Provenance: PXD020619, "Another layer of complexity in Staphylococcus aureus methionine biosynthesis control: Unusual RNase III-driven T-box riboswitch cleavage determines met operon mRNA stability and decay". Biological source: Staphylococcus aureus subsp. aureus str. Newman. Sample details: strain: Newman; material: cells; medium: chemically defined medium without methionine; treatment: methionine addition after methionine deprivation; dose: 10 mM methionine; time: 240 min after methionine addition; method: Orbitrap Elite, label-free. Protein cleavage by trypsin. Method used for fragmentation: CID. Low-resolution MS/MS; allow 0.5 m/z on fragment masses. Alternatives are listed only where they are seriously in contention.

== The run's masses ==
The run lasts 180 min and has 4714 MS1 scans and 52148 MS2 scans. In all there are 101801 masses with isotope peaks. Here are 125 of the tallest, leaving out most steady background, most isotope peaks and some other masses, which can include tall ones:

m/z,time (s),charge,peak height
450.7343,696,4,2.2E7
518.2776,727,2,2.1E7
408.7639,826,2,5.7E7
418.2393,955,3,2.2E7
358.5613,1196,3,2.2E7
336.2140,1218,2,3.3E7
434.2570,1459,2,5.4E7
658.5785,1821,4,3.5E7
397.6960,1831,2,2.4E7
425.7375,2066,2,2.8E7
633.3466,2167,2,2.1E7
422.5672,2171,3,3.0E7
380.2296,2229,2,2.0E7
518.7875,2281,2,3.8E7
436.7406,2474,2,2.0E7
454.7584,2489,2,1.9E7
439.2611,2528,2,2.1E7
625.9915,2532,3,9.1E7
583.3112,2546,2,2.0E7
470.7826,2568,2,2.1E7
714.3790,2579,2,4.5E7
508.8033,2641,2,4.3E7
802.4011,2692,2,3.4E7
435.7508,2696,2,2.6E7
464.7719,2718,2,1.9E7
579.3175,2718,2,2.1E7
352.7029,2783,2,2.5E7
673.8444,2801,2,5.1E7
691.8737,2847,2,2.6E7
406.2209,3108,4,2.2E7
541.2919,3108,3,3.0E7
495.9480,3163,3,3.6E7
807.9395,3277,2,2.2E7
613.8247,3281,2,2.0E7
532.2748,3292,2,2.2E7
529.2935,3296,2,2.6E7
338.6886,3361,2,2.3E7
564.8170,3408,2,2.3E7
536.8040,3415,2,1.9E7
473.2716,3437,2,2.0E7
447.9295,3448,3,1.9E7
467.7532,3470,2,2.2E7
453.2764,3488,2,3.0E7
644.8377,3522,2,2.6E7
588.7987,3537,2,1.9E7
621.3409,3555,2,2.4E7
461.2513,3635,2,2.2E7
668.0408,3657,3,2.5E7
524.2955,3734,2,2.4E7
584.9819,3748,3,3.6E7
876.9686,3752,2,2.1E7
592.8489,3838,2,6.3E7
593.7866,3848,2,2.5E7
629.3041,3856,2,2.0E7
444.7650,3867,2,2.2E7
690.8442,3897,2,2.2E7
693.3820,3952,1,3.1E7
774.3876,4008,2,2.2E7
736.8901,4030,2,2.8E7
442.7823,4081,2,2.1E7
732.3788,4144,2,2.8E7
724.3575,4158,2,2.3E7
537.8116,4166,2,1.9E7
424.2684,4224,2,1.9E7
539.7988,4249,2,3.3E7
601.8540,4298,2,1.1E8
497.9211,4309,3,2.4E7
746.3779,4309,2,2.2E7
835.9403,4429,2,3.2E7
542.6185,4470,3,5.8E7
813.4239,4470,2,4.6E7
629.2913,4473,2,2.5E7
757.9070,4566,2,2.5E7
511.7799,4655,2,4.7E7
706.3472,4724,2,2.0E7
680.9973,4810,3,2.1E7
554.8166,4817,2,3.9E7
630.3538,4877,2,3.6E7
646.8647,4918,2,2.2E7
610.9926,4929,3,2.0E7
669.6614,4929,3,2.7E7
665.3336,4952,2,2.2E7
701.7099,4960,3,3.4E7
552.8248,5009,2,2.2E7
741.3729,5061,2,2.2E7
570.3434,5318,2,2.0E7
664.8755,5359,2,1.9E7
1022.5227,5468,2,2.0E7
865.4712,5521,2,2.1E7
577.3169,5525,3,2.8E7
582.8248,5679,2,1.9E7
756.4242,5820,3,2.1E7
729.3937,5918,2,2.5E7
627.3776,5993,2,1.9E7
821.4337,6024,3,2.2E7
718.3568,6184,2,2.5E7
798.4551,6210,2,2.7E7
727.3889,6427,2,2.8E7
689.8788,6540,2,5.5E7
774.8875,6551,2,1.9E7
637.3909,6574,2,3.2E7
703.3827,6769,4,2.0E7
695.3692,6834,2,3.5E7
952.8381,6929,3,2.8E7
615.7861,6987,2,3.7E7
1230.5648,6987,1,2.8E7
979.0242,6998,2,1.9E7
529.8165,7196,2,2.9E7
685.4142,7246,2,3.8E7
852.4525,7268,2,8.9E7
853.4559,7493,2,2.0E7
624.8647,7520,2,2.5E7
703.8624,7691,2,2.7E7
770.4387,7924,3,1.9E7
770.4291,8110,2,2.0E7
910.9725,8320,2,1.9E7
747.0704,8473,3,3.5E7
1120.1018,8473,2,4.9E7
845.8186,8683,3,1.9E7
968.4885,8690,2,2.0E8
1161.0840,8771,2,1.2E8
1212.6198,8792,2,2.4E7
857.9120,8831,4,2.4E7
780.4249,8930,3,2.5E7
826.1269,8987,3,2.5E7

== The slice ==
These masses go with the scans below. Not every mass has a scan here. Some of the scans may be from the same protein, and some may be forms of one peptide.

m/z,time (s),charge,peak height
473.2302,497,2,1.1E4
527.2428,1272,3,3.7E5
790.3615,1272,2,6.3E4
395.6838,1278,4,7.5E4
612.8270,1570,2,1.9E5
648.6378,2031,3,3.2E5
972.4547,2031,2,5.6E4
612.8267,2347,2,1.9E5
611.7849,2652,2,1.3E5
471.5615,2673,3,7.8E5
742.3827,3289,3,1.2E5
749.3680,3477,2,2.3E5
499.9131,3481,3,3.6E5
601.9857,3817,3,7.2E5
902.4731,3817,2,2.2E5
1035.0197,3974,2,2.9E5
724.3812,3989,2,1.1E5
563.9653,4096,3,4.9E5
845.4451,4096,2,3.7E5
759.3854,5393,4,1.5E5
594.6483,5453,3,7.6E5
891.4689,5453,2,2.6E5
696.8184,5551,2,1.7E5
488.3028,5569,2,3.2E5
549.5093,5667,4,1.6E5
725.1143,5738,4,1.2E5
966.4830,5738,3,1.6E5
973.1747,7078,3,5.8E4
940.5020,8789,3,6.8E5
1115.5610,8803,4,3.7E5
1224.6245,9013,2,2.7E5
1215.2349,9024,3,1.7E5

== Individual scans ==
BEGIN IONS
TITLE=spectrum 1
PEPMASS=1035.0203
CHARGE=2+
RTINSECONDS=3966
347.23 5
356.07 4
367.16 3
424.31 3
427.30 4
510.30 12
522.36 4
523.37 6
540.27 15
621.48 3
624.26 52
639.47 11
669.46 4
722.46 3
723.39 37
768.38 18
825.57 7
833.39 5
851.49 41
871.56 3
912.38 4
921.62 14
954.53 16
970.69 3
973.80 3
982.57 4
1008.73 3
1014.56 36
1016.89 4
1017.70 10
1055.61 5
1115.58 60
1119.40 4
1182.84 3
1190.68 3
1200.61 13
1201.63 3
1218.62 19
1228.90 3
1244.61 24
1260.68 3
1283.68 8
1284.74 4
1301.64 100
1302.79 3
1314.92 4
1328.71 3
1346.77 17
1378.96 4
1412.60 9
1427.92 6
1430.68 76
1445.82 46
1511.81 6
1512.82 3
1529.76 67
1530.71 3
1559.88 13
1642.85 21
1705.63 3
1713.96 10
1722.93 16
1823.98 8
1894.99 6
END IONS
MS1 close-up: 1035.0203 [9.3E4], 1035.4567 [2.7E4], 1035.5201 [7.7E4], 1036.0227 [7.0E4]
Best hit: VQQAIVEGETYQVNYTAR [almost certain, 99%]
From: Anthranilate/para-aminobenzoate synthase component I (pabB, A0A0H3K7H3)
Peak assignments:
347.23: y3
427.30: b4
510.30: y4
522.36: b5-H2O
523.37: b5-NH3
540.27: b5
621.48: b6-H2O
624.26: y5
639.47: b6
723.39: y6
768.38: b7
825.57: b8
833.39: y7-H2O
851.49: y7
921.62: y16²⁺
954.53: b9
1014.56: y8
1055.61: b10
1115.58: y9
1190.68: a11
1200.61: b11-H2O
1218.62: b11
1244.61: y10
1283.68: y11-H2O
1284.74: y11-H2O M+1
1301.64: y11
1302.79: y11 M+1
1328.71: b12-H2O
1346.77: b12
1412.60: y12-H2O
1430.68: y12
1445.82: b13
1511.81: y13-H2O
1529.76: y13
1530.71: y13 M+1
1559.88: b14
1642.85: y14
1713.96: y15
1722.93: b15
1894.99: b17

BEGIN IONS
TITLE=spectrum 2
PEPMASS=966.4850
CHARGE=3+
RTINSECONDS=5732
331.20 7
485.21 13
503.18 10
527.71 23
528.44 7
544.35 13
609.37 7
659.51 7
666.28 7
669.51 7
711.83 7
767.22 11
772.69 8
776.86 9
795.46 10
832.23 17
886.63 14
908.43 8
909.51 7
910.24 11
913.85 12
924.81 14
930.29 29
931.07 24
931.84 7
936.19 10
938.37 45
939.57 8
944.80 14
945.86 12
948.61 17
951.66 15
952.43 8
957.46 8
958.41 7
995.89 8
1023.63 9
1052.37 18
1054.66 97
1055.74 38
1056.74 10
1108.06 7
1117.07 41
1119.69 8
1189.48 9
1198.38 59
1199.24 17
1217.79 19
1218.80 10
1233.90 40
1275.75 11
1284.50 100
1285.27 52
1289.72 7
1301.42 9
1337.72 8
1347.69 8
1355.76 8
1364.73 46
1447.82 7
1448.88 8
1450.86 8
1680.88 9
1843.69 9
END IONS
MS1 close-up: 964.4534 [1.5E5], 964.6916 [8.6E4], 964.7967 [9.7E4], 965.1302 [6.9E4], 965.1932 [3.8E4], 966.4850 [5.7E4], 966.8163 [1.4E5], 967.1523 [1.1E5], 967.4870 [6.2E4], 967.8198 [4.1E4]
Best hit: [Carbamidomethyl]-IC[Carbamidomethyl]TAYELDGKEITEYPANLDQLKR [highly likely, 85%]
From: Adenylosuccinate synthetase (purA, P65884)
Peak assignments:
331.20: b2
485.21: b4-H2O
503.18: b4
544.35: y4
609.37: y10²⁺
659.51: y5
666.28: b5
669.51: b11²⁺
772.69: y6
776.86: b13²⁺
795.46: b6
832.23: b14-H2O²⁺
886.63: y7
908.43: b7
913.85: b15-H2O²⁺ or b15-NH3²⁺
938.37: y16²⁺
957.46: y8
995.89: y17²⁺
1023.63: b8
1052.37: y18²⁺
1054.66: y9
1055.74: y9 M+1
1117.07: y19²⁺
1198.38: y20²⁺
1217.79: y10
1218.80: y10 M+1
1233.90: y21²⁺
1284.50: y22²⁺
1337.72: b11
1447.82: y12
1450.86: b12
1680.88: b14
1843.69: b15

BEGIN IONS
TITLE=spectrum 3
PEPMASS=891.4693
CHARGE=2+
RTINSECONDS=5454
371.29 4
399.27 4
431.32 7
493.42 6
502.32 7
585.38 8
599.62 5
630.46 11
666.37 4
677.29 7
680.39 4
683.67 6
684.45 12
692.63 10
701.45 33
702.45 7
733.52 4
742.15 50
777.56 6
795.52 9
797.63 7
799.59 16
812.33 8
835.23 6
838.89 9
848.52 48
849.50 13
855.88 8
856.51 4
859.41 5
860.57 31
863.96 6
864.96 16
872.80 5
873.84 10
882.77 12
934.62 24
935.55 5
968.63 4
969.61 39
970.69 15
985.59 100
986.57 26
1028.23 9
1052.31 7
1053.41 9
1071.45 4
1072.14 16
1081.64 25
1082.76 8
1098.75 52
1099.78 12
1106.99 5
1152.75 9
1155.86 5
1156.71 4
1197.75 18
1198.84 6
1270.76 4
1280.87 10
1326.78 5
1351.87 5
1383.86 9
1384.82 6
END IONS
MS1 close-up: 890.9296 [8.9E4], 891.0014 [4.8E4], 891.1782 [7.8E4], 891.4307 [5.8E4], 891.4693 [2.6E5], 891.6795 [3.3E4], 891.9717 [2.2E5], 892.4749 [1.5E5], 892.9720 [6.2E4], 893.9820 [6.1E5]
Best hit: LADVGEVIHFAQAQQR [almost certain, 99%]
From: Anthranilate/para-aminobenzoate synthase component I (pabB, A0A0H3K7H3)
Peak assignments:
371.29: a4
399.27: b4
431.32: y3
493.42: y8²⁺
502.32: y4
585.38: b6
599.62: y10²⁺
630.46: y5
666.37: b7-H2O
684.45: b7
692.63: y12²⁺
701.45: y6
702.45: y6 M+1
742.15: y13²⁺
797.63: b8
799.59: y14²⁺
835.23: y15²⁺
848.52: y7
849.50: y7 M+1
882.77: precursor-H2O²⁺
934.62: b9
935.55: b9 M+1
968.63: y8-NH3
985.59: y8
986.57: y8 M+1
1081.64: b10
1082.76: b10 M+1
1098.75: y9
1099.78: y9 M+1
1152.75: b11
1197.75: y10
1198.84: y10 M+1
1280.87: b12
1326.78: y11
1351.87: b13
1383.86: y12
1384.82: y12 M+1

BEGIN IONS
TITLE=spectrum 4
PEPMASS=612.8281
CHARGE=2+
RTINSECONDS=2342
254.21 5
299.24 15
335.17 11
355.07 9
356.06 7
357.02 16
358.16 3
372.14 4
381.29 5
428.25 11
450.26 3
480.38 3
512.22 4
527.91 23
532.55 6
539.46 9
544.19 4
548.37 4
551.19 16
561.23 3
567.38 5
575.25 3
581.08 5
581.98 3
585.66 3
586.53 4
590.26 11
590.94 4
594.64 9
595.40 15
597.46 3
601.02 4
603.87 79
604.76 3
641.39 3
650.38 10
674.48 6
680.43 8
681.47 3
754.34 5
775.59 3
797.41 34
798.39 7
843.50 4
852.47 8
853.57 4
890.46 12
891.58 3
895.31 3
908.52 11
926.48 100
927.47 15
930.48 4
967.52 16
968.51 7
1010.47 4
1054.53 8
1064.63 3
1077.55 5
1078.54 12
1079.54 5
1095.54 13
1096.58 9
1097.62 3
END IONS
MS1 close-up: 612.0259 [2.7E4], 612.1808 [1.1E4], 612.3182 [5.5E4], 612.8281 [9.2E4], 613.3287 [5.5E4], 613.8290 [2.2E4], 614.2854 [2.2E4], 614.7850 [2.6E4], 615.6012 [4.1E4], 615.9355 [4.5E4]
Best hit: [Carbamidomethyl]-LKEFVTDTSK [more likely than not, 80%]
From: Adenylosuccinate synthetase (purA, P65884), if the peptide is right
Peak assignments:
299.24: b2
335.17: y3
428.25: b3
450.26: y4
527.91: y9²⁺
551.19: y5
575.25: b4
603.87: precursor-H2O²⁺
650.38: y6
674.48: b5
797.41: y7
798.39: y7 M+1
890.46: b7
891.58: b7 M+1
908.52: y8-H2O
926.48: y8
927.47: y8 M+1
1054.53: y9
1078.54: b9
1079.54: b9 M+1

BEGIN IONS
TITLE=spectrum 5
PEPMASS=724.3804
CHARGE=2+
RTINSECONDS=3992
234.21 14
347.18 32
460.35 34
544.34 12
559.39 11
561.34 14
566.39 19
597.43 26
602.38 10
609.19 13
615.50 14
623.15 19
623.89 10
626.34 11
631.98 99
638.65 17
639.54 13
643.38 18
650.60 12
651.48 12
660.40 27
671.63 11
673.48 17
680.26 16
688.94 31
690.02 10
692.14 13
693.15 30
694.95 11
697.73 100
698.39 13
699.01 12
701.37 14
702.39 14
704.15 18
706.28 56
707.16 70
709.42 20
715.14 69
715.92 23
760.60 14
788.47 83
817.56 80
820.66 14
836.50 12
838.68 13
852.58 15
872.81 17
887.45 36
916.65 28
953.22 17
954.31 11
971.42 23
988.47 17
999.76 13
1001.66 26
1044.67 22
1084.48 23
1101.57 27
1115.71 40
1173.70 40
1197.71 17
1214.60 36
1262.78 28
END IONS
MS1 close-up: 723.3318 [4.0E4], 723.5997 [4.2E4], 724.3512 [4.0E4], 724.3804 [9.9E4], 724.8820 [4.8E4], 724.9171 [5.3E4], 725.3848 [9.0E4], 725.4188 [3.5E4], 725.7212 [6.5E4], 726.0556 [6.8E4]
Best hit: GQFNNVDNVIISK [almost certain, 99%]
From: Anthranilate/para-aminobenzoate synthase component I (pabB, A0A0H3K7H3)
Peak assignments:
234.21: y2
347.18: y3
460.35: y4
544.34: b5-NH3
559.39: y5
561.34: b5
631.98: y11²⁺
643.38: b6-NH3
660.40: b6
673.48: y6
715.14: precursor-H2O²⁺
788.47: y7
887.45: y8
971.42: b9-NH3
988.47: b9
1001.66: y9
1084.48: b10-NH3
1101.57: b10
1115.71: y10
1197.71: b11-NH3
1214.60: b11
1262.78: y11

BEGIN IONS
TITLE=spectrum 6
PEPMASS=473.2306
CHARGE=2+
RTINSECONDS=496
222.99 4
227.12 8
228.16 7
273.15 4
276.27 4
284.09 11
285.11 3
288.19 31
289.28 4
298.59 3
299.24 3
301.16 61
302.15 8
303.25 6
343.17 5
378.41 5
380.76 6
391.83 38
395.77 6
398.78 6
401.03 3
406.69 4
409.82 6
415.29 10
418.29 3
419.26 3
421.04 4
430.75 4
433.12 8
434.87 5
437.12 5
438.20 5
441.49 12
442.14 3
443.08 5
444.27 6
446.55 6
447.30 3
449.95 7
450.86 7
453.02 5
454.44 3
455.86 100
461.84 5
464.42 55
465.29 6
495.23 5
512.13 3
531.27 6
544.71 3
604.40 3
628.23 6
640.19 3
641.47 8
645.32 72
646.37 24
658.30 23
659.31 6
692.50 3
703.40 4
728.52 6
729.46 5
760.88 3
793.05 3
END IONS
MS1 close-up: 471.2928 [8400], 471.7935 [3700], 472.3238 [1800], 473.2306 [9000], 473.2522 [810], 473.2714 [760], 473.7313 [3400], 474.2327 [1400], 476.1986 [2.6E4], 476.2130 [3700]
Best hit: YHNNEIR [highly likely, 95%]
From: 4-amino-4-deoxychorismate lyase (pabC, A0A0H3KBG6)
Peak assignments:
273.15: a2
284.09: b2-NH3
288.19: y2
301.16: b2
391.83: y6²⁺
415.29: b3
464.42: precursor-H2O²⁺
531.27: y4
645.32: y5
646.37: y5 M+1
658.30: b5
659.31: b5 M+1

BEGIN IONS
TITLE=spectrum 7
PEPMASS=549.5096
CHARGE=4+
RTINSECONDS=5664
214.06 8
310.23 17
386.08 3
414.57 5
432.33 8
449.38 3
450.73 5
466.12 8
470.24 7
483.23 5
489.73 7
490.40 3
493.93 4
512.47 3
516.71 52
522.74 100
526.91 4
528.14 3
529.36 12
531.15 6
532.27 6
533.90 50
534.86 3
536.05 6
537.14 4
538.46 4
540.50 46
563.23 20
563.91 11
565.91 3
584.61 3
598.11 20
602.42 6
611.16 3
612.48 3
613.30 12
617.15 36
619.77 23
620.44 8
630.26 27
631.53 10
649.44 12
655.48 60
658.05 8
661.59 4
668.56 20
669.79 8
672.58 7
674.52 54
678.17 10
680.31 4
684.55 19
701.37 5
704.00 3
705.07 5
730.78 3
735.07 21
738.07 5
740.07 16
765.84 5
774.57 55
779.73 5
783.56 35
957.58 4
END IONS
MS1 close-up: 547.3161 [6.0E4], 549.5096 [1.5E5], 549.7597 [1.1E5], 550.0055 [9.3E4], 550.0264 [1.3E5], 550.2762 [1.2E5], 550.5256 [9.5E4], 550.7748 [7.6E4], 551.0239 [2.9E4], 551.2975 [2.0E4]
Best hit: [Carbamidomethyl]-VGDGPFPTELFDEDGHHIR [more likely than not, 75%]
From: Adenylosuccinate synthetase (purA, P65884), if the peptide is right
Peak assignments:
214.06: b2
310.23: y5²⁺
386.08: b4
432.33: y7²⁺
483.23: b5
522.74: y13³⁺
563.23: y9²⁺
619.77: y10²⁺
630.26: b6
658.05: b12-H2O²⁺
674.52: b18³⁺
684.55: y11²⁺
735.07: y12²⁺
774.57: y13-H2O²⁺
783.56: y13²⁺
957.58: b9

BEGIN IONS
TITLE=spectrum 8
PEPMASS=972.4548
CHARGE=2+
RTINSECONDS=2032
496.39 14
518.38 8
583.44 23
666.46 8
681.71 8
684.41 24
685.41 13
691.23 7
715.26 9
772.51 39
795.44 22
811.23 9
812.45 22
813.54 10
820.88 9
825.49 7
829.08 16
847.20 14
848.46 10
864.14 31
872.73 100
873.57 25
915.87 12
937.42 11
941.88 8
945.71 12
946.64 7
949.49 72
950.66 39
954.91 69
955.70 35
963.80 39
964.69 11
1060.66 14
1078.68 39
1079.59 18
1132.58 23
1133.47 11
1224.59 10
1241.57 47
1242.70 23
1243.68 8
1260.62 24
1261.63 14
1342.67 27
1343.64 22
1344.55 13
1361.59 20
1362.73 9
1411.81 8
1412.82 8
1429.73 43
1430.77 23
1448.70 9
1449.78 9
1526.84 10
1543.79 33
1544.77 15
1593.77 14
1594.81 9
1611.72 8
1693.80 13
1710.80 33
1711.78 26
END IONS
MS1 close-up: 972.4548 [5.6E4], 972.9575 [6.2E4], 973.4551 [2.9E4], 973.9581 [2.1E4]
Best hit: AESINSTYEHQTSYVSK [almost certain, 99%]
From: Anthranilate/para-aminobenzoate synthase component I (pabB, A0A0H3K7H3)
Peak assignments:
496.39: y4
583.44: y5
666.46: y6-H2O
684.41: y6
772.51: y13²⁺
795.44: y7-NH3
812.45: y7
813.54: y7 M+1
829.08: y14²⁺
848.46: b8-H2O
872.73: y15²⁺
949.49: y8
950.66: y8 M+1
963.80: precursor-H2O²⁺
1060.66: y9-H2O
1078.68: y9
1079.59: y9 M+1
1132.58: b10
1133.47: b10 M+1
1224.59: y10-NH3
1241.57: y10
1242.70: y10 M+1
1260.62: b11
1261.63: b11 M+1
1342.67: y11
1361.59: b12
1362.73: b12 M+1
1411.81: y12-H2O
1412.82: y12-H2O M+1
1429.73: y12
1430.77: y12 M+1
1448.70: b13
1449.78: b13 M+1
1543.79: y13
1544.77: y13 M+1
1593.77: b14-H2O
1594.81: b14-H2O M+1
1611.72: b14
1693.80: b15-NH3
1710.80: b15
1711.78: b15 M+1

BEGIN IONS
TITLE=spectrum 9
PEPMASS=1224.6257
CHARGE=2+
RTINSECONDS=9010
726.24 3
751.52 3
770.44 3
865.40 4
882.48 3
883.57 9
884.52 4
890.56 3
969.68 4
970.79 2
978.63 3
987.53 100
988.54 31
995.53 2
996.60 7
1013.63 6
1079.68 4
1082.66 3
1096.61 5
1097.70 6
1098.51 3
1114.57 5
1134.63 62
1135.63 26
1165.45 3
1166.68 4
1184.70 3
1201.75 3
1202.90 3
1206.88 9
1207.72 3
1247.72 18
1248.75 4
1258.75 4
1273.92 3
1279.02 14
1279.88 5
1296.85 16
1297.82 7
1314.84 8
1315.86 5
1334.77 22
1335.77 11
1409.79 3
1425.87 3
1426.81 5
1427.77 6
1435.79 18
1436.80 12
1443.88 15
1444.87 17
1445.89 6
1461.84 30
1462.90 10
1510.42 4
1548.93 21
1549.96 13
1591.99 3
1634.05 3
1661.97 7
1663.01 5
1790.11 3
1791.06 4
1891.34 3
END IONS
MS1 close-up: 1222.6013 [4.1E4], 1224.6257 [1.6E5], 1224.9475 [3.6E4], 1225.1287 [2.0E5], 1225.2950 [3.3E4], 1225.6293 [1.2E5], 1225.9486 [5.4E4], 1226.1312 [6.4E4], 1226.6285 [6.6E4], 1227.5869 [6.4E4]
Best hit: NNTDLTQILTSLFPC[Carbamidomethyl]GSITGAPK [highly likely, 90%]
From: Anthranilate/para-aminobenzoate synthase component I (pabB, A0A0H3K7H3)
Peak assignments:
770.44: b7-NH3
882.48: b8-H2O
883.57: b8-NH3
884.52: b8-NH3 M+1
890.56: y9
987.53: y10
988.54: y10 M+1
995.53: b9-H2O
996.60: b9-NH3
1013.63: b9
1096.61: b10-H2O
1097.70: b10-NH3
1098.51: b10-NH3 M+1
1114.57: b10
1134.63: y11
1135.63: y11 M+1
1184.70: b11-NH3
1201.75: b11
1247.72: y12
1248.75: y12 M+1
1296.85: b12-H2O
1314.84: b12
1315.86: b12 M+1
1334.77: y13
1335.77: y13 M+1
1435.79: y14
1436.80: y14 M+1
1443.88: b13-H2O
1444.87: b13-NH3
1445.89: b13-NH3 M+1
1461.84: b13
1462.90: b13 M+1
1548.93: y15
1549.96: y15 M+1
1661.97: y16
1663.01: y16 M+1
1790.11: y17

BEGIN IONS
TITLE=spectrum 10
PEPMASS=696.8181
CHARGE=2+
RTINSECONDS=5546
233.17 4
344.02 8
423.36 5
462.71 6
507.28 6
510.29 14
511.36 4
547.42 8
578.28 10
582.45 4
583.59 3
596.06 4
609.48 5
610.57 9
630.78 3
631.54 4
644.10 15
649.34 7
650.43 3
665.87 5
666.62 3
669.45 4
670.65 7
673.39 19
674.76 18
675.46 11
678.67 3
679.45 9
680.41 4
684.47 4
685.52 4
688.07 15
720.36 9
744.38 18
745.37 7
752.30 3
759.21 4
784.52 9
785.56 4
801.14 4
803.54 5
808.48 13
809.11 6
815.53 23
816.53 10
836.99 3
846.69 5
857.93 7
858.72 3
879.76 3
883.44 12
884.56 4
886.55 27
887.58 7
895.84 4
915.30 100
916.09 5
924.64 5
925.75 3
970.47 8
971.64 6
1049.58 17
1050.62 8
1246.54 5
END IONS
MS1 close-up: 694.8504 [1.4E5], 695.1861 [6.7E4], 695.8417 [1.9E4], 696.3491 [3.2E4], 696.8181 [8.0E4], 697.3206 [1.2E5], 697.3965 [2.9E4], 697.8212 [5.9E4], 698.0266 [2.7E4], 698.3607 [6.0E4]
Best hit: DDIYAAAYSFEK [almost certain, 99%]
From: Anthranilate/para-aminobenzoate synthase component I (pabB, A0A0H3K7H3)
Peak assignments:
423.36: y3
507.28: b4
510.29: y4
511.36: y4 M+1
578.28: b5
649.34: b6
650.43: b6 M+1
673.39: y5
688.07: precursor-H2O²⁺
720.36: b7
744.38: y6
745.37: y6 M+1
815.53: y7
816.53: y7 M+1
883.44: b8
884.56: b8 M+1
886.55: y8
887.58: y8 M+1
970.47: b9
971.64: b9 M+1
1049.58: y9
1050.62: y9 M+1
1246.54: b11

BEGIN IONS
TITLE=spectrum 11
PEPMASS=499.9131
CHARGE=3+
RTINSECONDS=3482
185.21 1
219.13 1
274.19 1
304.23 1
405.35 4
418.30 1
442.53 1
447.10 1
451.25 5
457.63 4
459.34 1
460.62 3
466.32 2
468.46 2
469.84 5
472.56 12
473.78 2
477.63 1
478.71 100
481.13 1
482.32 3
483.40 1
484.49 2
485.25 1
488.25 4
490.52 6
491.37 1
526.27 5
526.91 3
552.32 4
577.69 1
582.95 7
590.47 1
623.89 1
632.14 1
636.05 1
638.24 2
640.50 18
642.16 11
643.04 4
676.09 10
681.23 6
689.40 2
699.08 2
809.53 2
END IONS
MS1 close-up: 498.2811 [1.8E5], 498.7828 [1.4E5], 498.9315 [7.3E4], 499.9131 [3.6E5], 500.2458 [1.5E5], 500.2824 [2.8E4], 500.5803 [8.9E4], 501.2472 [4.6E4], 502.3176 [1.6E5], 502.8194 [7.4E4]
Best hit: M[Oxidation]ADLLEKETFER [almost certain, 99%]
From: Adenylosuccinate synthetase (purA, P65884)
Peak assignments:
405.35: y6²⁺
451.25: y3
469.84: y7²⁺
526.27: y8²⁺
552.32: y4
582.95: y9²⁺
640.50: y10²⁺
676.09: y11²⁺
681.23: y5

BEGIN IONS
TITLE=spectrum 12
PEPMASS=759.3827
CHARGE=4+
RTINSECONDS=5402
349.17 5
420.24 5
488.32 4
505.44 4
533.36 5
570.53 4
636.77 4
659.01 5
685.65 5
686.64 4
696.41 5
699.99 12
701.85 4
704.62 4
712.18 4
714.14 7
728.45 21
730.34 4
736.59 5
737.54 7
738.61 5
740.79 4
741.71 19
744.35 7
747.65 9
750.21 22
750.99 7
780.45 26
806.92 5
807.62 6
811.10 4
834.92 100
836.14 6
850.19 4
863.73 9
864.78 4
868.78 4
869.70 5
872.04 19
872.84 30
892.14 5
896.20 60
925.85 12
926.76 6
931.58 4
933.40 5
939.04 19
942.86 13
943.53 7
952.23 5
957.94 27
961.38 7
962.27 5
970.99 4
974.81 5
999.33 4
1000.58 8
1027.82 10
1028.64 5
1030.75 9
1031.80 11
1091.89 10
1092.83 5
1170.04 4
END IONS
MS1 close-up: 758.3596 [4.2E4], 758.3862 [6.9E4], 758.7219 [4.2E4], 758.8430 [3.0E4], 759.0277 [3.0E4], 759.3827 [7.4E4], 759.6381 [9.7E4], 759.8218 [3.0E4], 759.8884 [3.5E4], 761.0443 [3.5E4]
Best hit: YGQAIYGVGAGITIDSKPKDEVN[Deamidated]EFYAK [more likely than not, 70%]
From: Anthranilate/para-aminobenzoate synthase component I (pabB, A0A0H3K7H3), if the peptide is right
Peak assignments:
349.17: b3
420.24: b4
533.36: b5
696.41: b6
728.45: y20³⁺
780.45: y22³⁺
834.92: y23³⁺
872.84: y24³⁺
896.20: y25³⁺ or b18²⁺
939.04: y26³⁺
942.86: y16²⁺
1000.58: y8
1027.82: y18²⁺
1091.89: y20²⁺

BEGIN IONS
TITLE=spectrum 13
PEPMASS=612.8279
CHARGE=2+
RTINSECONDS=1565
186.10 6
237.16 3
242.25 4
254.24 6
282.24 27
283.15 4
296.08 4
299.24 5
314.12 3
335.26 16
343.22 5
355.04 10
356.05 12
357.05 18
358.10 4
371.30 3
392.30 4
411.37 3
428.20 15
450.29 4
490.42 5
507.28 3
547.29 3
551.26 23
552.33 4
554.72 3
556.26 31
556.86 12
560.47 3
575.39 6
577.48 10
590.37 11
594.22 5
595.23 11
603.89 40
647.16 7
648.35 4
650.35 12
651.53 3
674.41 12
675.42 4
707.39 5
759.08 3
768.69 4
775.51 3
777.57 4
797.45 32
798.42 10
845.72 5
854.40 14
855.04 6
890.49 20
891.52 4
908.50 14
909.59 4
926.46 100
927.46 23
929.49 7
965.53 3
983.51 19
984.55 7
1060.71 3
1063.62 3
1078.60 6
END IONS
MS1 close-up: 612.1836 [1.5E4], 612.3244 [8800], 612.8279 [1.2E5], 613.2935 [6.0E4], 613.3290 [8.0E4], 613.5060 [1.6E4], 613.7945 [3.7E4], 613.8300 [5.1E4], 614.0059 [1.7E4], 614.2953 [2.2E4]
Best hit: LK[Carbamidomethyl]EFVTDTSK [more likely than not, 65%]; or [Carbamidomethyl]-LKEFVTDTSK [less likely, 5%]
Localization is not certain.
From: Adenylosuccinate synthetase (purA, P65884), if the peptide is right
Peak assignments (top candidate):
282.24: b2-NH3
299.24: b2
335.26: y3
411.37: b3-NH3
428.20: b3
450.29: y4
551.26: y5
552.33: y5 M+1
556.26: y9²⁺
575.39: b4
603.89: precursor-H2O²⁺
650.35: y6
651.53: y6 M+1
674.41: b5
675.42: b5 M+1
775.51: b6
797.45: y7
798.42: y7 M+1
890.49: b7
891.52: b7 M+1
908.50: y8-H2O
909.59: y8-H2O M+1
926.46: y8
927.46: y8 M+1
1078.60: b9

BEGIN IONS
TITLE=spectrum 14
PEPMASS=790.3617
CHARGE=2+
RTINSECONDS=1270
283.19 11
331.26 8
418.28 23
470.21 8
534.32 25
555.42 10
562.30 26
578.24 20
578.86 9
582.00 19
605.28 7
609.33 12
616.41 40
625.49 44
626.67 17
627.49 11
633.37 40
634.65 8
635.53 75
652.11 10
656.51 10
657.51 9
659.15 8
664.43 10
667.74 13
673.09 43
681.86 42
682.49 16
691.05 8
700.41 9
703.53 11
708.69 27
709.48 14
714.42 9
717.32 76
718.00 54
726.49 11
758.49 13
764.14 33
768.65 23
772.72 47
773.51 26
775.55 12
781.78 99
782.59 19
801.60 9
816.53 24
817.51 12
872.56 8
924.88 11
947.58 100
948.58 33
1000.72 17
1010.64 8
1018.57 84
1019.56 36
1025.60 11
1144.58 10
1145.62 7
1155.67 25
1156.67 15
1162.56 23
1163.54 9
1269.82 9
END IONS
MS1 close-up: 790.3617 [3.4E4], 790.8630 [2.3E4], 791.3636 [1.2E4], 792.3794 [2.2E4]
Best hit: YFNHAMC[Carbamidomethyl]THSLAK [almost certain, 99%]
From: Anthranilate/para-aminobenzoate synthase component I (pabB, A0A0H3K7H3)
Peak assignments:
283.19: a2
331.26: y3
418.28: y4
534.32: a4
555.42: y5
562.30: b4
582.00: b9²⁺
605.28: a5
616.41: b5-NH3 or b10-H2O²⁺
625.49: b10²⁺
633.37: b5
635.53: y11²⁺
656.51: y6
681.86: b11²⁺
717.32: b12²⁺
781.78: precursor-H2O²⁺
816.53: y7
817.51: y7 M+1
947.58: y8
948.58: y8 M+1
1018.57: y9
1019.56: y9 M+1
1025.60: b8
1144.58: b9-H2O
1155.67: y10
1156.67: y10 M+1
1162.56: b9
1163.54: b9 M+1

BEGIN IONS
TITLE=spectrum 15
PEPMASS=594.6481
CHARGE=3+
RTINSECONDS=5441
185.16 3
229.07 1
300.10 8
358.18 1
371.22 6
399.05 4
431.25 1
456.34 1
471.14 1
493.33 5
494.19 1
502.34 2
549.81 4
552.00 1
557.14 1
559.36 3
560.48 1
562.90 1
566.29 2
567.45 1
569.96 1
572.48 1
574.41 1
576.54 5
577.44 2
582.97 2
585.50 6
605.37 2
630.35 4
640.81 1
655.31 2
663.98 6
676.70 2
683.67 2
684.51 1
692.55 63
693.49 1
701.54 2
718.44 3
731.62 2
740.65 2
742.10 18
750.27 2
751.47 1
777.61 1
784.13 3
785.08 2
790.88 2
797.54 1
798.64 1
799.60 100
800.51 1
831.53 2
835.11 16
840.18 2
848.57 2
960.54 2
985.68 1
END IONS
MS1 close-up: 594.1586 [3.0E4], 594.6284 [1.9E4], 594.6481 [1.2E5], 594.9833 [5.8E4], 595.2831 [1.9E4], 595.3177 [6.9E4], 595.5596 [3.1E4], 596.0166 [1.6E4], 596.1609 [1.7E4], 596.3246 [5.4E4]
The same neutral mass as scan 3, in a different charge state and at about the same time. The peaks in common include scan 3's b6, y4, y5, y8²⁺, y12²⁺, y13²⁺, y14²⁺ and y15²⁺.
Best hit: LADVGEVIHFAQAQQR [almost certain, 99%]
From: Anthranilate/para-aminobenzoate synthase component I (pabB, A0A0H3K7H3)
Peak assignments:
185.16: b2
300.10: b3
371.22: a4
493.33: y8²⁺
502.34: y4
549.81: y9²⁺
585.50: b6
630.35: y5
663.98: y11²⁺
692.55: y12²⁺
740.65: b14²⁺
742.10: y13²⁺
799.60: y14²⁺
831.53: y7-NH3
835.11: y15²⁺

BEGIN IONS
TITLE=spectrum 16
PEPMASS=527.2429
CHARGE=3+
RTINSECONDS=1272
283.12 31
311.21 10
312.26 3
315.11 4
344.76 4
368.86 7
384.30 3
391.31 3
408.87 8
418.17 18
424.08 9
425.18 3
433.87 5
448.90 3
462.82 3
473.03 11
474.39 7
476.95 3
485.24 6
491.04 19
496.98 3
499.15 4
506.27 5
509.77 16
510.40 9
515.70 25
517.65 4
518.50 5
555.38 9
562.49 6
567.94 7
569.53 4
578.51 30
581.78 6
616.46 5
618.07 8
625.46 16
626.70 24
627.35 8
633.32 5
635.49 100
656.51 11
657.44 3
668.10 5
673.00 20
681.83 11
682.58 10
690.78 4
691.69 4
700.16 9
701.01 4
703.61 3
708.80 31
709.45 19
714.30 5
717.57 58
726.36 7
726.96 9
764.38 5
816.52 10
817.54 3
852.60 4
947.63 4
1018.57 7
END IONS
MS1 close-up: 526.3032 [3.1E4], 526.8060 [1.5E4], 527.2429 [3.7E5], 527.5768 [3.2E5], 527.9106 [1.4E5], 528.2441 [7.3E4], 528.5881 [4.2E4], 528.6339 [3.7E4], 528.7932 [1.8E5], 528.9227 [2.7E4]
Same neutral mass as scan 14, in a different charge state and at about the same time. Recurring here: that scan's b11²⁺, b12²⁺, y5, y6, y7, y8, y9 and y11²⁺.
Best hit: YFNHAMC[Carbamidomethyl]THSLAK [almost certain, 99%]
From: Anthranilate/para-aminobenzoate synthase component I (pabB, A0A0H3K7H3)
Peak assignments:
283.12: a2
311.21: b2
408.87: y7²⁺
418.17: y4 or y11-H2O³⁺
424.08: y11³⁺
462.82: b7²⁺
474.39: y8²⁺
509.77: y9²⁺
555.38: y5
562.49: b4
578.51: y10²⁺
581.78: b9²⁺
625.46: b10²⁺
633.32: b5
635.49: y11²⁺
656.51: y6
657.44: y6 M+1
673.00: b11-H2O²⁺
681.83: b11²⁺
708.80: y12²⁺
717.57: b12²⁺
764.38: b6
816.52: y7
817.54: y7 M+1
947.63: y8
1018.57: y9

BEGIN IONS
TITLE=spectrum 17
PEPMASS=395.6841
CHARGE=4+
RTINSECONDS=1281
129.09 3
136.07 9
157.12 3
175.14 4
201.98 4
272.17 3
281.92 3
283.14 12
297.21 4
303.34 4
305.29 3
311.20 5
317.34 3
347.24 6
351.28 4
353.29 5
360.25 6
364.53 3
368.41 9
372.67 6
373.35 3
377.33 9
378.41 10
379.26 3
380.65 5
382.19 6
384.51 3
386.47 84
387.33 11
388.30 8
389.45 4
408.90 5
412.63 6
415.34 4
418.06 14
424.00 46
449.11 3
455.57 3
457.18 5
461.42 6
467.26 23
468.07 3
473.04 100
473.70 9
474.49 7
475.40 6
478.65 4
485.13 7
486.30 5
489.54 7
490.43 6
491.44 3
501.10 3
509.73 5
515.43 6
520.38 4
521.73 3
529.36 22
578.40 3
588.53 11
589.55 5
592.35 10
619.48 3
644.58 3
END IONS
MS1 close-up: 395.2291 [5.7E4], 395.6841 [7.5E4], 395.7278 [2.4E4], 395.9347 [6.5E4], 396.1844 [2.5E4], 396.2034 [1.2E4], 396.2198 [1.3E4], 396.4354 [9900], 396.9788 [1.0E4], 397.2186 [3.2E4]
Best hit: YFNHAMC[Carbamidomethyl]THSLAK [highly likely, 95%]
From: Anthranilate/para-aminobenzoate synthase component I (pabB, A0A0H3K7H3)
Peak assignments:
136.07: Imm-Y
283.14: a2
311.20: b2
418.06: y4 or y11-H2O³⁺
424.00: y11³⁺
473.04: y12³⁺

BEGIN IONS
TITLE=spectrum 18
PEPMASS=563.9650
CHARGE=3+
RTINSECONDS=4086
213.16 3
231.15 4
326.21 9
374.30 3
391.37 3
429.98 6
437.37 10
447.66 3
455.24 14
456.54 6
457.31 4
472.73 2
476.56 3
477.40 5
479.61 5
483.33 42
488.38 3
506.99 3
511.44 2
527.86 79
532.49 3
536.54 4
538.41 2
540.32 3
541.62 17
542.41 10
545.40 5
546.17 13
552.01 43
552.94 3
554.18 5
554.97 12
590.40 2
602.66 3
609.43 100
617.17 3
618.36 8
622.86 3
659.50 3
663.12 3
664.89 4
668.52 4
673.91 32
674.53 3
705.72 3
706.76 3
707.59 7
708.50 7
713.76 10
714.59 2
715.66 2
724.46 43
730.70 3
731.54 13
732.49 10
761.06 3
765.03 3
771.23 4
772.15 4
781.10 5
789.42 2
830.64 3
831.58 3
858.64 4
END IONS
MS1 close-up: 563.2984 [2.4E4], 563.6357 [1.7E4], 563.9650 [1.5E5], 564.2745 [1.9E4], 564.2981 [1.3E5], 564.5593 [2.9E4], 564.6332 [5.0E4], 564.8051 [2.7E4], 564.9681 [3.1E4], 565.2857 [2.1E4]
Best hit: EITEYPANLDQLKR [almost certain, 99%]
From: Adenylosuccinate synthetase (purA, P65884)
Peak assignments:
326.21: b3-H2O
455.24: b4-H2O
483.33: y12³⁺
527.86: y9²⁺
609.43: y10²⁺
659.50: y5
673.91: y11²⁺
724.46: y12²⁺

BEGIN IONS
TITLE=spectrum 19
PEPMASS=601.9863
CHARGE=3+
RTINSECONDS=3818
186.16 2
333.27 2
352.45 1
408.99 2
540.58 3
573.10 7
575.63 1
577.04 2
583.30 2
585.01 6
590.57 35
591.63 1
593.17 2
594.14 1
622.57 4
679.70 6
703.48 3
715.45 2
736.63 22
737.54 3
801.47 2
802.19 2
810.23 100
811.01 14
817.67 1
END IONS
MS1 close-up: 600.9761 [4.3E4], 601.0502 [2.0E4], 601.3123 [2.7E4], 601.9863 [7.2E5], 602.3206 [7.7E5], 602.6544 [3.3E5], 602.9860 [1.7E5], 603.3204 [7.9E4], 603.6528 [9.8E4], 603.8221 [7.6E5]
Relative to scan 5, the neutral mass is about 356.19 Da heavier. Shifted by that mass, divided by the ion's charge: that scan's y2 to 590.57 (y5 here), y3 to 703.48 (y6 here), y11²⁺ to 810.23 (y14²⁺ here).
Best hit: GQFNNVDNVIISKPMK [almost certain, 99%]
From: Anthranilate/para-aminobenzoate synthase component I (pabB, A0A0H3K7H3)
Peak assignments:
186.16: b2
540.58: y14³⁺
573.10: y10²⁺
590.57: y5
591.63: y5 M+1
622.57: y11²⁺
679.70: y12²⁺
703.48: y6
715.45: b13²⁺
736.63: y13²⁺
810.23: y14²⁺

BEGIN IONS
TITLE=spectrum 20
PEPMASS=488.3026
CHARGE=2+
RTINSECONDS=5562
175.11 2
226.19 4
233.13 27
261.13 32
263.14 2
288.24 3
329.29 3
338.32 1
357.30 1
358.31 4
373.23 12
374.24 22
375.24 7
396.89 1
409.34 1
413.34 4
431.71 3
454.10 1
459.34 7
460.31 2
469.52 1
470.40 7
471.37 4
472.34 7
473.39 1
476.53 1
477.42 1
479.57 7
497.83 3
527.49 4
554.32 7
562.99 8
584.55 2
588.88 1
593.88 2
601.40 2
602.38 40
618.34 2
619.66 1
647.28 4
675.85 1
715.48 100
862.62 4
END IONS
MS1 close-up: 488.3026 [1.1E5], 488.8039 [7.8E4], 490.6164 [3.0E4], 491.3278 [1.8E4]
Best hit: LFLINSLR [about even, 50%]; or IFLINSLR [about even, 50%]
The sequence fits with Ile and with Leu.
From: 4-amino-4-deoxychorismate lyase (pabC, A0A0H3KBG6)
Peak assignments (top candidate):
175.11: y1
233.13: a2
261.13: b2
288.24: y2
374.24: b3
375.24: y3
431.71: y7²⁺
459.34: a4
472.34: y4-NH3
473.39: y4-NH3 M+1
601.40: b5
602.38: y5
715.48: y6
862.62: y7

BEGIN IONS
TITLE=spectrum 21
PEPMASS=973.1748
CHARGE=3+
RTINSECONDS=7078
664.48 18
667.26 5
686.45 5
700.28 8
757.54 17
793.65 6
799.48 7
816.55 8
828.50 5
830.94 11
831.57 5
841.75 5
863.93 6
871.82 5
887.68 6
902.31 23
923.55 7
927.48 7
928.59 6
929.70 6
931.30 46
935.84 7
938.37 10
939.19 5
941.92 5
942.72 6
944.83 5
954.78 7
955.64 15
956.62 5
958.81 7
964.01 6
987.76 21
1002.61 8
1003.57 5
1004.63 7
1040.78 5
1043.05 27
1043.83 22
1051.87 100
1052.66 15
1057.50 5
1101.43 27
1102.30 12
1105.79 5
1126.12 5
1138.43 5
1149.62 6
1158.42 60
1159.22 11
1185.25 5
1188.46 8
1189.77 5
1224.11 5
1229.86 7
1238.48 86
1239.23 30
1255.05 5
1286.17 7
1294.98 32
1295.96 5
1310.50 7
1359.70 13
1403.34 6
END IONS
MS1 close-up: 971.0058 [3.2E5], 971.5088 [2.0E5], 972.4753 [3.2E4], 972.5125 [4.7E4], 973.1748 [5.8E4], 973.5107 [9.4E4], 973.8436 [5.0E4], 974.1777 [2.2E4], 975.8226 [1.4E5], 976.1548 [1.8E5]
Best hit: ISELC[Carbamidomethyl]NVQISIFSVGPD[Carbamidomethyl]REQTNLLK [less likely, 30%]; or ISELC[Carbamidomethyl]NVQISIFSVGPDRE[Carbamidomethyl]QTNLLK [less likely, 30%]; or ISELC[Carbamidomethyl]NVQISIFSVGPDREQTNLLK[Carbamidomethyl] [less likely, 5%]
Localization is not certain.
From: Adenylosuccinate synthetase (purA, P65884), if the peptide is right
Peak assignments (top candidate):
664.48: y11²⁺
700.28: b6-NH3
757.54: y13²⁺
830.94: y14²⁺
887.68: y15²⁺
931.30: y16²⁺
987.76: y17²⁺
1043.05: y18-NH3²⁺ or y18-H2O²⁺
1051.87: y18²⁺
1057.50: b9
1101.43: y19²⁺ or b19²⁺
1158.42: y20²⁺
1238.48: y21²⁺
1294.98: y22²⁺
1359.70: y23²⁺

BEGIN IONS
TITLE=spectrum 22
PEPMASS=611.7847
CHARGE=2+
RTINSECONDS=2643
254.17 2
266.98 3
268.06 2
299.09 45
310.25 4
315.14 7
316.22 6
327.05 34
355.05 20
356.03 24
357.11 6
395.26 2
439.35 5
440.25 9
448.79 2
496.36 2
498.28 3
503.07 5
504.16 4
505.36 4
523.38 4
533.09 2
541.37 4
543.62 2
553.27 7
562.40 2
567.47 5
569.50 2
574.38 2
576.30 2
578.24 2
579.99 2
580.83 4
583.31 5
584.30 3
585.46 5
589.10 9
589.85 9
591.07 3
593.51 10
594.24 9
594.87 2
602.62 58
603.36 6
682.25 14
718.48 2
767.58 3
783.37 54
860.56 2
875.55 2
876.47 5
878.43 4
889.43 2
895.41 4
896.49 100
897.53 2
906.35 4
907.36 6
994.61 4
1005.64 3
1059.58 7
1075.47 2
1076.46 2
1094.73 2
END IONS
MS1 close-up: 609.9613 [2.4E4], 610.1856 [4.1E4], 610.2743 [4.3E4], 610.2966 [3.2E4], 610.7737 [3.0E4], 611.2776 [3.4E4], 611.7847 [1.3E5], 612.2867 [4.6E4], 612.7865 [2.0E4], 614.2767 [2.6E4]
Best hit: YYLTENEYK [almost certain, 99%]
From: Anthranilate/para-aminobenzoate synthase component I (pabB, A0A0H3K7H3)
Peak assignments:
299.09: a2
310.25: y2
327.05: b2
439.35: y3
440.25: b3
448.79: y7²⁺
541.37: b4
553.27: y4
602.62: precursor-H2O²⁺
682.25: y5
783.37: y6
878.43: y7-H2O
895.41: b7-H2O
896.49: y7
897.53: y7 M+1
1076.46: b8

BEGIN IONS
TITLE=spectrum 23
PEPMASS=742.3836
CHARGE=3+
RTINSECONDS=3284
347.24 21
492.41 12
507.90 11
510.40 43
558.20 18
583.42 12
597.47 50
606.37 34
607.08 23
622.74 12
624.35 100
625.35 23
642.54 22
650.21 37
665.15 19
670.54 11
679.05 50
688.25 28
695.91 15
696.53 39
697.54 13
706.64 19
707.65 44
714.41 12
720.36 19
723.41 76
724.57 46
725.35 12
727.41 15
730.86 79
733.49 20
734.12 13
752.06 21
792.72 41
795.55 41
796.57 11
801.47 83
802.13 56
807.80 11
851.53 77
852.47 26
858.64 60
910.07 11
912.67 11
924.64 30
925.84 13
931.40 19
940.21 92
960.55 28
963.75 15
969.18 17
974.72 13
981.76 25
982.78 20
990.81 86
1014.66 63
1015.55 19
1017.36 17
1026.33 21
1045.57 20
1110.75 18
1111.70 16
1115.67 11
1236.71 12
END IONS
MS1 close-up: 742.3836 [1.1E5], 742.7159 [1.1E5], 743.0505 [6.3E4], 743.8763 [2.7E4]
Relative to scan 1, the neutral mass is about 156.10 Da heavier. Shared peaks include that scan's y3, y4, y5, y6, y7, y8 and y9. Shifted by that mass: scan 1's b4 to 583.42 (b5 here), b5 to 696.53 (b6 here), b6 to 795.55 (b7 here), b7 to 924.64 (b8 here), b9 to 1110.75 (b10 here).
Best hit: RVQQAIVEGETYQVNYTAR [almost certain, 99%]
From: Anthranilate/para-aminobenzoate synthase component I (pabB, A0A0H3K7H3)
Peak assignments:
347.24: y3
507.90: y8²⁺
510.40: y4
583.42: b5
597.47: b11-H2O²⁺
606.37: b11²⁺
624.35: y5
625.35: y5 M+1
642.54: y11-H2O²⁺
679.05: b12-H2O²⁺
688.25: b12²⁺
696.53: b6
697.54: b6 M+1
723.41: y6
724.57: y6 M+1
752.06: b13²⁺
792.72: b14-H2O²⁺
795.55: b7
796.57: b7 M+1
801.47: b14²⁺
851.53: y7
852.47: y7 M+1
858.64: b15²⁺
912.67: y16-H2O²⁺
924.64: b8
925.84: b8 M+1
940.21: b16²⁺
981.76: b17-H2O²⁺ or b9
990.81: b17²⁺
1014.66: y8
1015.55: y8 M+1
1026.33: b18²⁺ or y18-H2O²⁺
1110.75: b10
1111.70: b10 M+1
1115.67: y9

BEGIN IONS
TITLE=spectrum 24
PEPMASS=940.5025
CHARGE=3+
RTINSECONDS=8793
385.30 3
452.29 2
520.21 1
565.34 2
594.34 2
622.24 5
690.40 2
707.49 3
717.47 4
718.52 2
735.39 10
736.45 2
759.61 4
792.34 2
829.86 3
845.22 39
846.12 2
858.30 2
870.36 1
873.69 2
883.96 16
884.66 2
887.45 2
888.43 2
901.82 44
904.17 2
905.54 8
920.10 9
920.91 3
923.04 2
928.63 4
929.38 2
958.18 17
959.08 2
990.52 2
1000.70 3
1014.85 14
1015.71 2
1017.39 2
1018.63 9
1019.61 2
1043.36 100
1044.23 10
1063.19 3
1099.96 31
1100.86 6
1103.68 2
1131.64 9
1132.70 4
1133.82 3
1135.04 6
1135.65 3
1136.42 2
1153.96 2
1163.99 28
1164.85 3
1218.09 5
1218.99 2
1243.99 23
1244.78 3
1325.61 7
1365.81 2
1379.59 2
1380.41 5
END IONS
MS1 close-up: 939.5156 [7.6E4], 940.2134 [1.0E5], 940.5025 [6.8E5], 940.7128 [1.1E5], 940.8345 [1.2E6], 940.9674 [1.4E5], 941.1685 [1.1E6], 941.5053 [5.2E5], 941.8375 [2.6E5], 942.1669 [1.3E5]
Best hit: GIYC[Carbamidomethyl]GAIGLLLPTEDDKMIFNIPIR [almost certain, 99%]
From: Anthranilate/para-aminobenzoate synthase component I (pabB, A0A0H3K7H3)
Peak assignments:
385.30: y3
622.24: b6
717.47: b7-H2O
718.52: b7-H2O M+1
735.39: b7
736.45: b7 M+1
759.61: y6
792.34: b8
845.22: y14²⁺ or b16²⁺
883.96: y23³⁺
901.82: y15²⁺
905.54: b9
958.18: y16²⁺
1000.70: b10-H2O
1014.85: y17²⁺
1018.63: b10
1019.61: b10 M+1
1043.36: y18²⁺
1099.96: y19²⁺
1131.64: y9 or b11
1135.04: y20²⁺
1163.99: y21²⁺
1218.09: b22²⁺
1243.99: y22²⁺

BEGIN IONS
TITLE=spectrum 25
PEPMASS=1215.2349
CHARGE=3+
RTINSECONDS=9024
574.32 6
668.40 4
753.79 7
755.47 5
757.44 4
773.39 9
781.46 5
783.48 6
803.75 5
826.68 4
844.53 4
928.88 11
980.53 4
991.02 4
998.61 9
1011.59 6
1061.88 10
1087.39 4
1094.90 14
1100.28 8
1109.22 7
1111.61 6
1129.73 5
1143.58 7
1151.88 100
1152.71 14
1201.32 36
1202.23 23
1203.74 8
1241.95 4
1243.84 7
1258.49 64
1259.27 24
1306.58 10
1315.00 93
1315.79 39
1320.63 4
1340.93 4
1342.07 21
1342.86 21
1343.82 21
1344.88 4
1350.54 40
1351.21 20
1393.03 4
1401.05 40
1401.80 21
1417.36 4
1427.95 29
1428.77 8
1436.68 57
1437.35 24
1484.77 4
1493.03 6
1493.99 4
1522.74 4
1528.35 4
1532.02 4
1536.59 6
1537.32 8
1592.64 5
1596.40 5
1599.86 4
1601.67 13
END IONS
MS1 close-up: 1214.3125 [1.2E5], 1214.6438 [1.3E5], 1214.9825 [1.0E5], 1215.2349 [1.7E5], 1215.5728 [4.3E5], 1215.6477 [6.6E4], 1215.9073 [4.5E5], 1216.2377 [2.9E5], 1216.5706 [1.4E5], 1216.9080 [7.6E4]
Best hit: NDTIESIATALNVNPAYLMGWVEENDDEVQHR [highly likely, 90%]
From: HTH cro/C1-type domain-containing protein (NWMN_0266, A0A0H3K604)
Peak assignments:
668.40: y5
773.39: b7
783.48: y6
844.53: b8
928.88: y15²⁺
998.61: b10-H2O
1094.90: y18²⁺
1111.61: b11-H2O
1151.88: y19²⁺
1201.32: y20²⁺
1258.49: y21²⁺
1315.00: y22²⁺
1342.86: b13
1343.82: b13 M+1
1350.54: y23²⁺
1401.05: y24²⁺

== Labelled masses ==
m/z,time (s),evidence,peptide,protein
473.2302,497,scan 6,YHNNEIR,pabC
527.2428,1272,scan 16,YFNHAMC[Carbamidomethyl]THSLAK,pabB
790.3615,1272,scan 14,YFNHAMC[Carbamidomethyl]THSLAK,pabB
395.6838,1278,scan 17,YFNHAMC[Carbamidomethyl]THSLAK,pabB
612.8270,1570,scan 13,LK[Carbamidomethyl]EFVTDTSK (uncertain),"purA, if the peptide is right"
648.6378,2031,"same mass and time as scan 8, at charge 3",AESINSTYEHQTSYVSK,pabB
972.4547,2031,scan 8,AESINSTYEHQTSYVSK,pabB
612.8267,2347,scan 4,[Carbamidomethyl]-LKEFVTDTSK (uncertain),"purA, if the peptide is right"
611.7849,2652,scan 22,YYLTENEYK,pabB
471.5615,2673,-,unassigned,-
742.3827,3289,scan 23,RVQQAIVEGETYQVNYTAR,pabB
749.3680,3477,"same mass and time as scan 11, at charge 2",M[Oxidation]ADLLEKETFER,purA
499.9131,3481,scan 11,M[Oxidation]ADLLEKETFER,purA
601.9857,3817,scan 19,GQFNNVDNVIISKPMK,pabB
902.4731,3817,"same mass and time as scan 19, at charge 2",GQFNNVDNVIISKPMK,pabB
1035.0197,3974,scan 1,VQQAIVEGETYQVNYTAR,pabB
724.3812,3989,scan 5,GQFNNVDNVIISK,pabB
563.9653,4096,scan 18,EITEYPANLDQLKR,purA
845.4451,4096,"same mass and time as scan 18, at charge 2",EITEYPANLDQLKR,purA
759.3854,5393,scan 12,YGQAIYGVGAGITIDSKPKDEVN[Deamidated]EFYAK (uncertain),"pabB, if the peptide is right"
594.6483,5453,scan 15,LADVGEVIHFAQAQQR,pabB
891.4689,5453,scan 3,LADVGEVIHFAQAQQR,pabB
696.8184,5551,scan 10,DDIYAAAYSFEK,pabB
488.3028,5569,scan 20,LFLINSLR (I or L uncertain),pabC
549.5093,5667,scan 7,[Carbamidomethyl]-VGDGPFPTELFDEDGHHIR (uncertain),"purA, if the peptide is right"
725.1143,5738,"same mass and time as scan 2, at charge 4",[Carbamidomethyl]-IC[Carbamidomethyl]TAYELDGKEITEYPANLDQLKR,purA
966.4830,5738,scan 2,[Carbamidomethyl]-IC[Carbamidomethyl]TAYELDGKEITEYPANLDQLKR,purA
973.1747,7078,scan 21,ISELC[Carbamidomethyl]NVQISIFSVGPD[Carbamidomethyl]REQTNLLK (only a guess),"purA, if the peptide is right"
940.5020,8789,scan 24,GIYC[Carbamidomethyl]GAIGLLLPTEDDKMIFNIPIR,pabB
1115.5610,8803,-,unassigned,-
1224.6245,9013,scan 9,NNTDLTQILTSLFPC[Carbamidomethyl]GSITGAPK,pabB
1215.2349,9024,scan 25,NDTIESIATALNVNPAYLMGWVEENDDEVQHR,HTH cro/C1-type domain-containing protein (A0A0H3K604)

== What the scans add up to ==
- Scans 1, 3, 5, 8, 9, 10, 14, 15, 16, 17, 19, 22, 23 and 24: 11 peptides of Anthranilate/para-aminobenzoate synthase component I (pabB, A0A0H3K7H3). These scans cover residues 9-17, 35-50, 66-107, 125-143, 190-205, 281-303 and 319-343 of its 383 residues. Scan 12 may belong here too.
- Scans 2, 11 and 18: 3 peptides of Adenylosuccinate synthetase (purA, P65884). These scans cover residues 147-158 and 342-365 of its 427 residues. Scans 4, 7, 13 and 21 may belong here too.
- Scans 6 and 20: 2 peptides of 4-amino-4-deoxychorismate lyase (pabC, A0A0H3KBG6). These scans cover residues 179-193 of its 202 residues.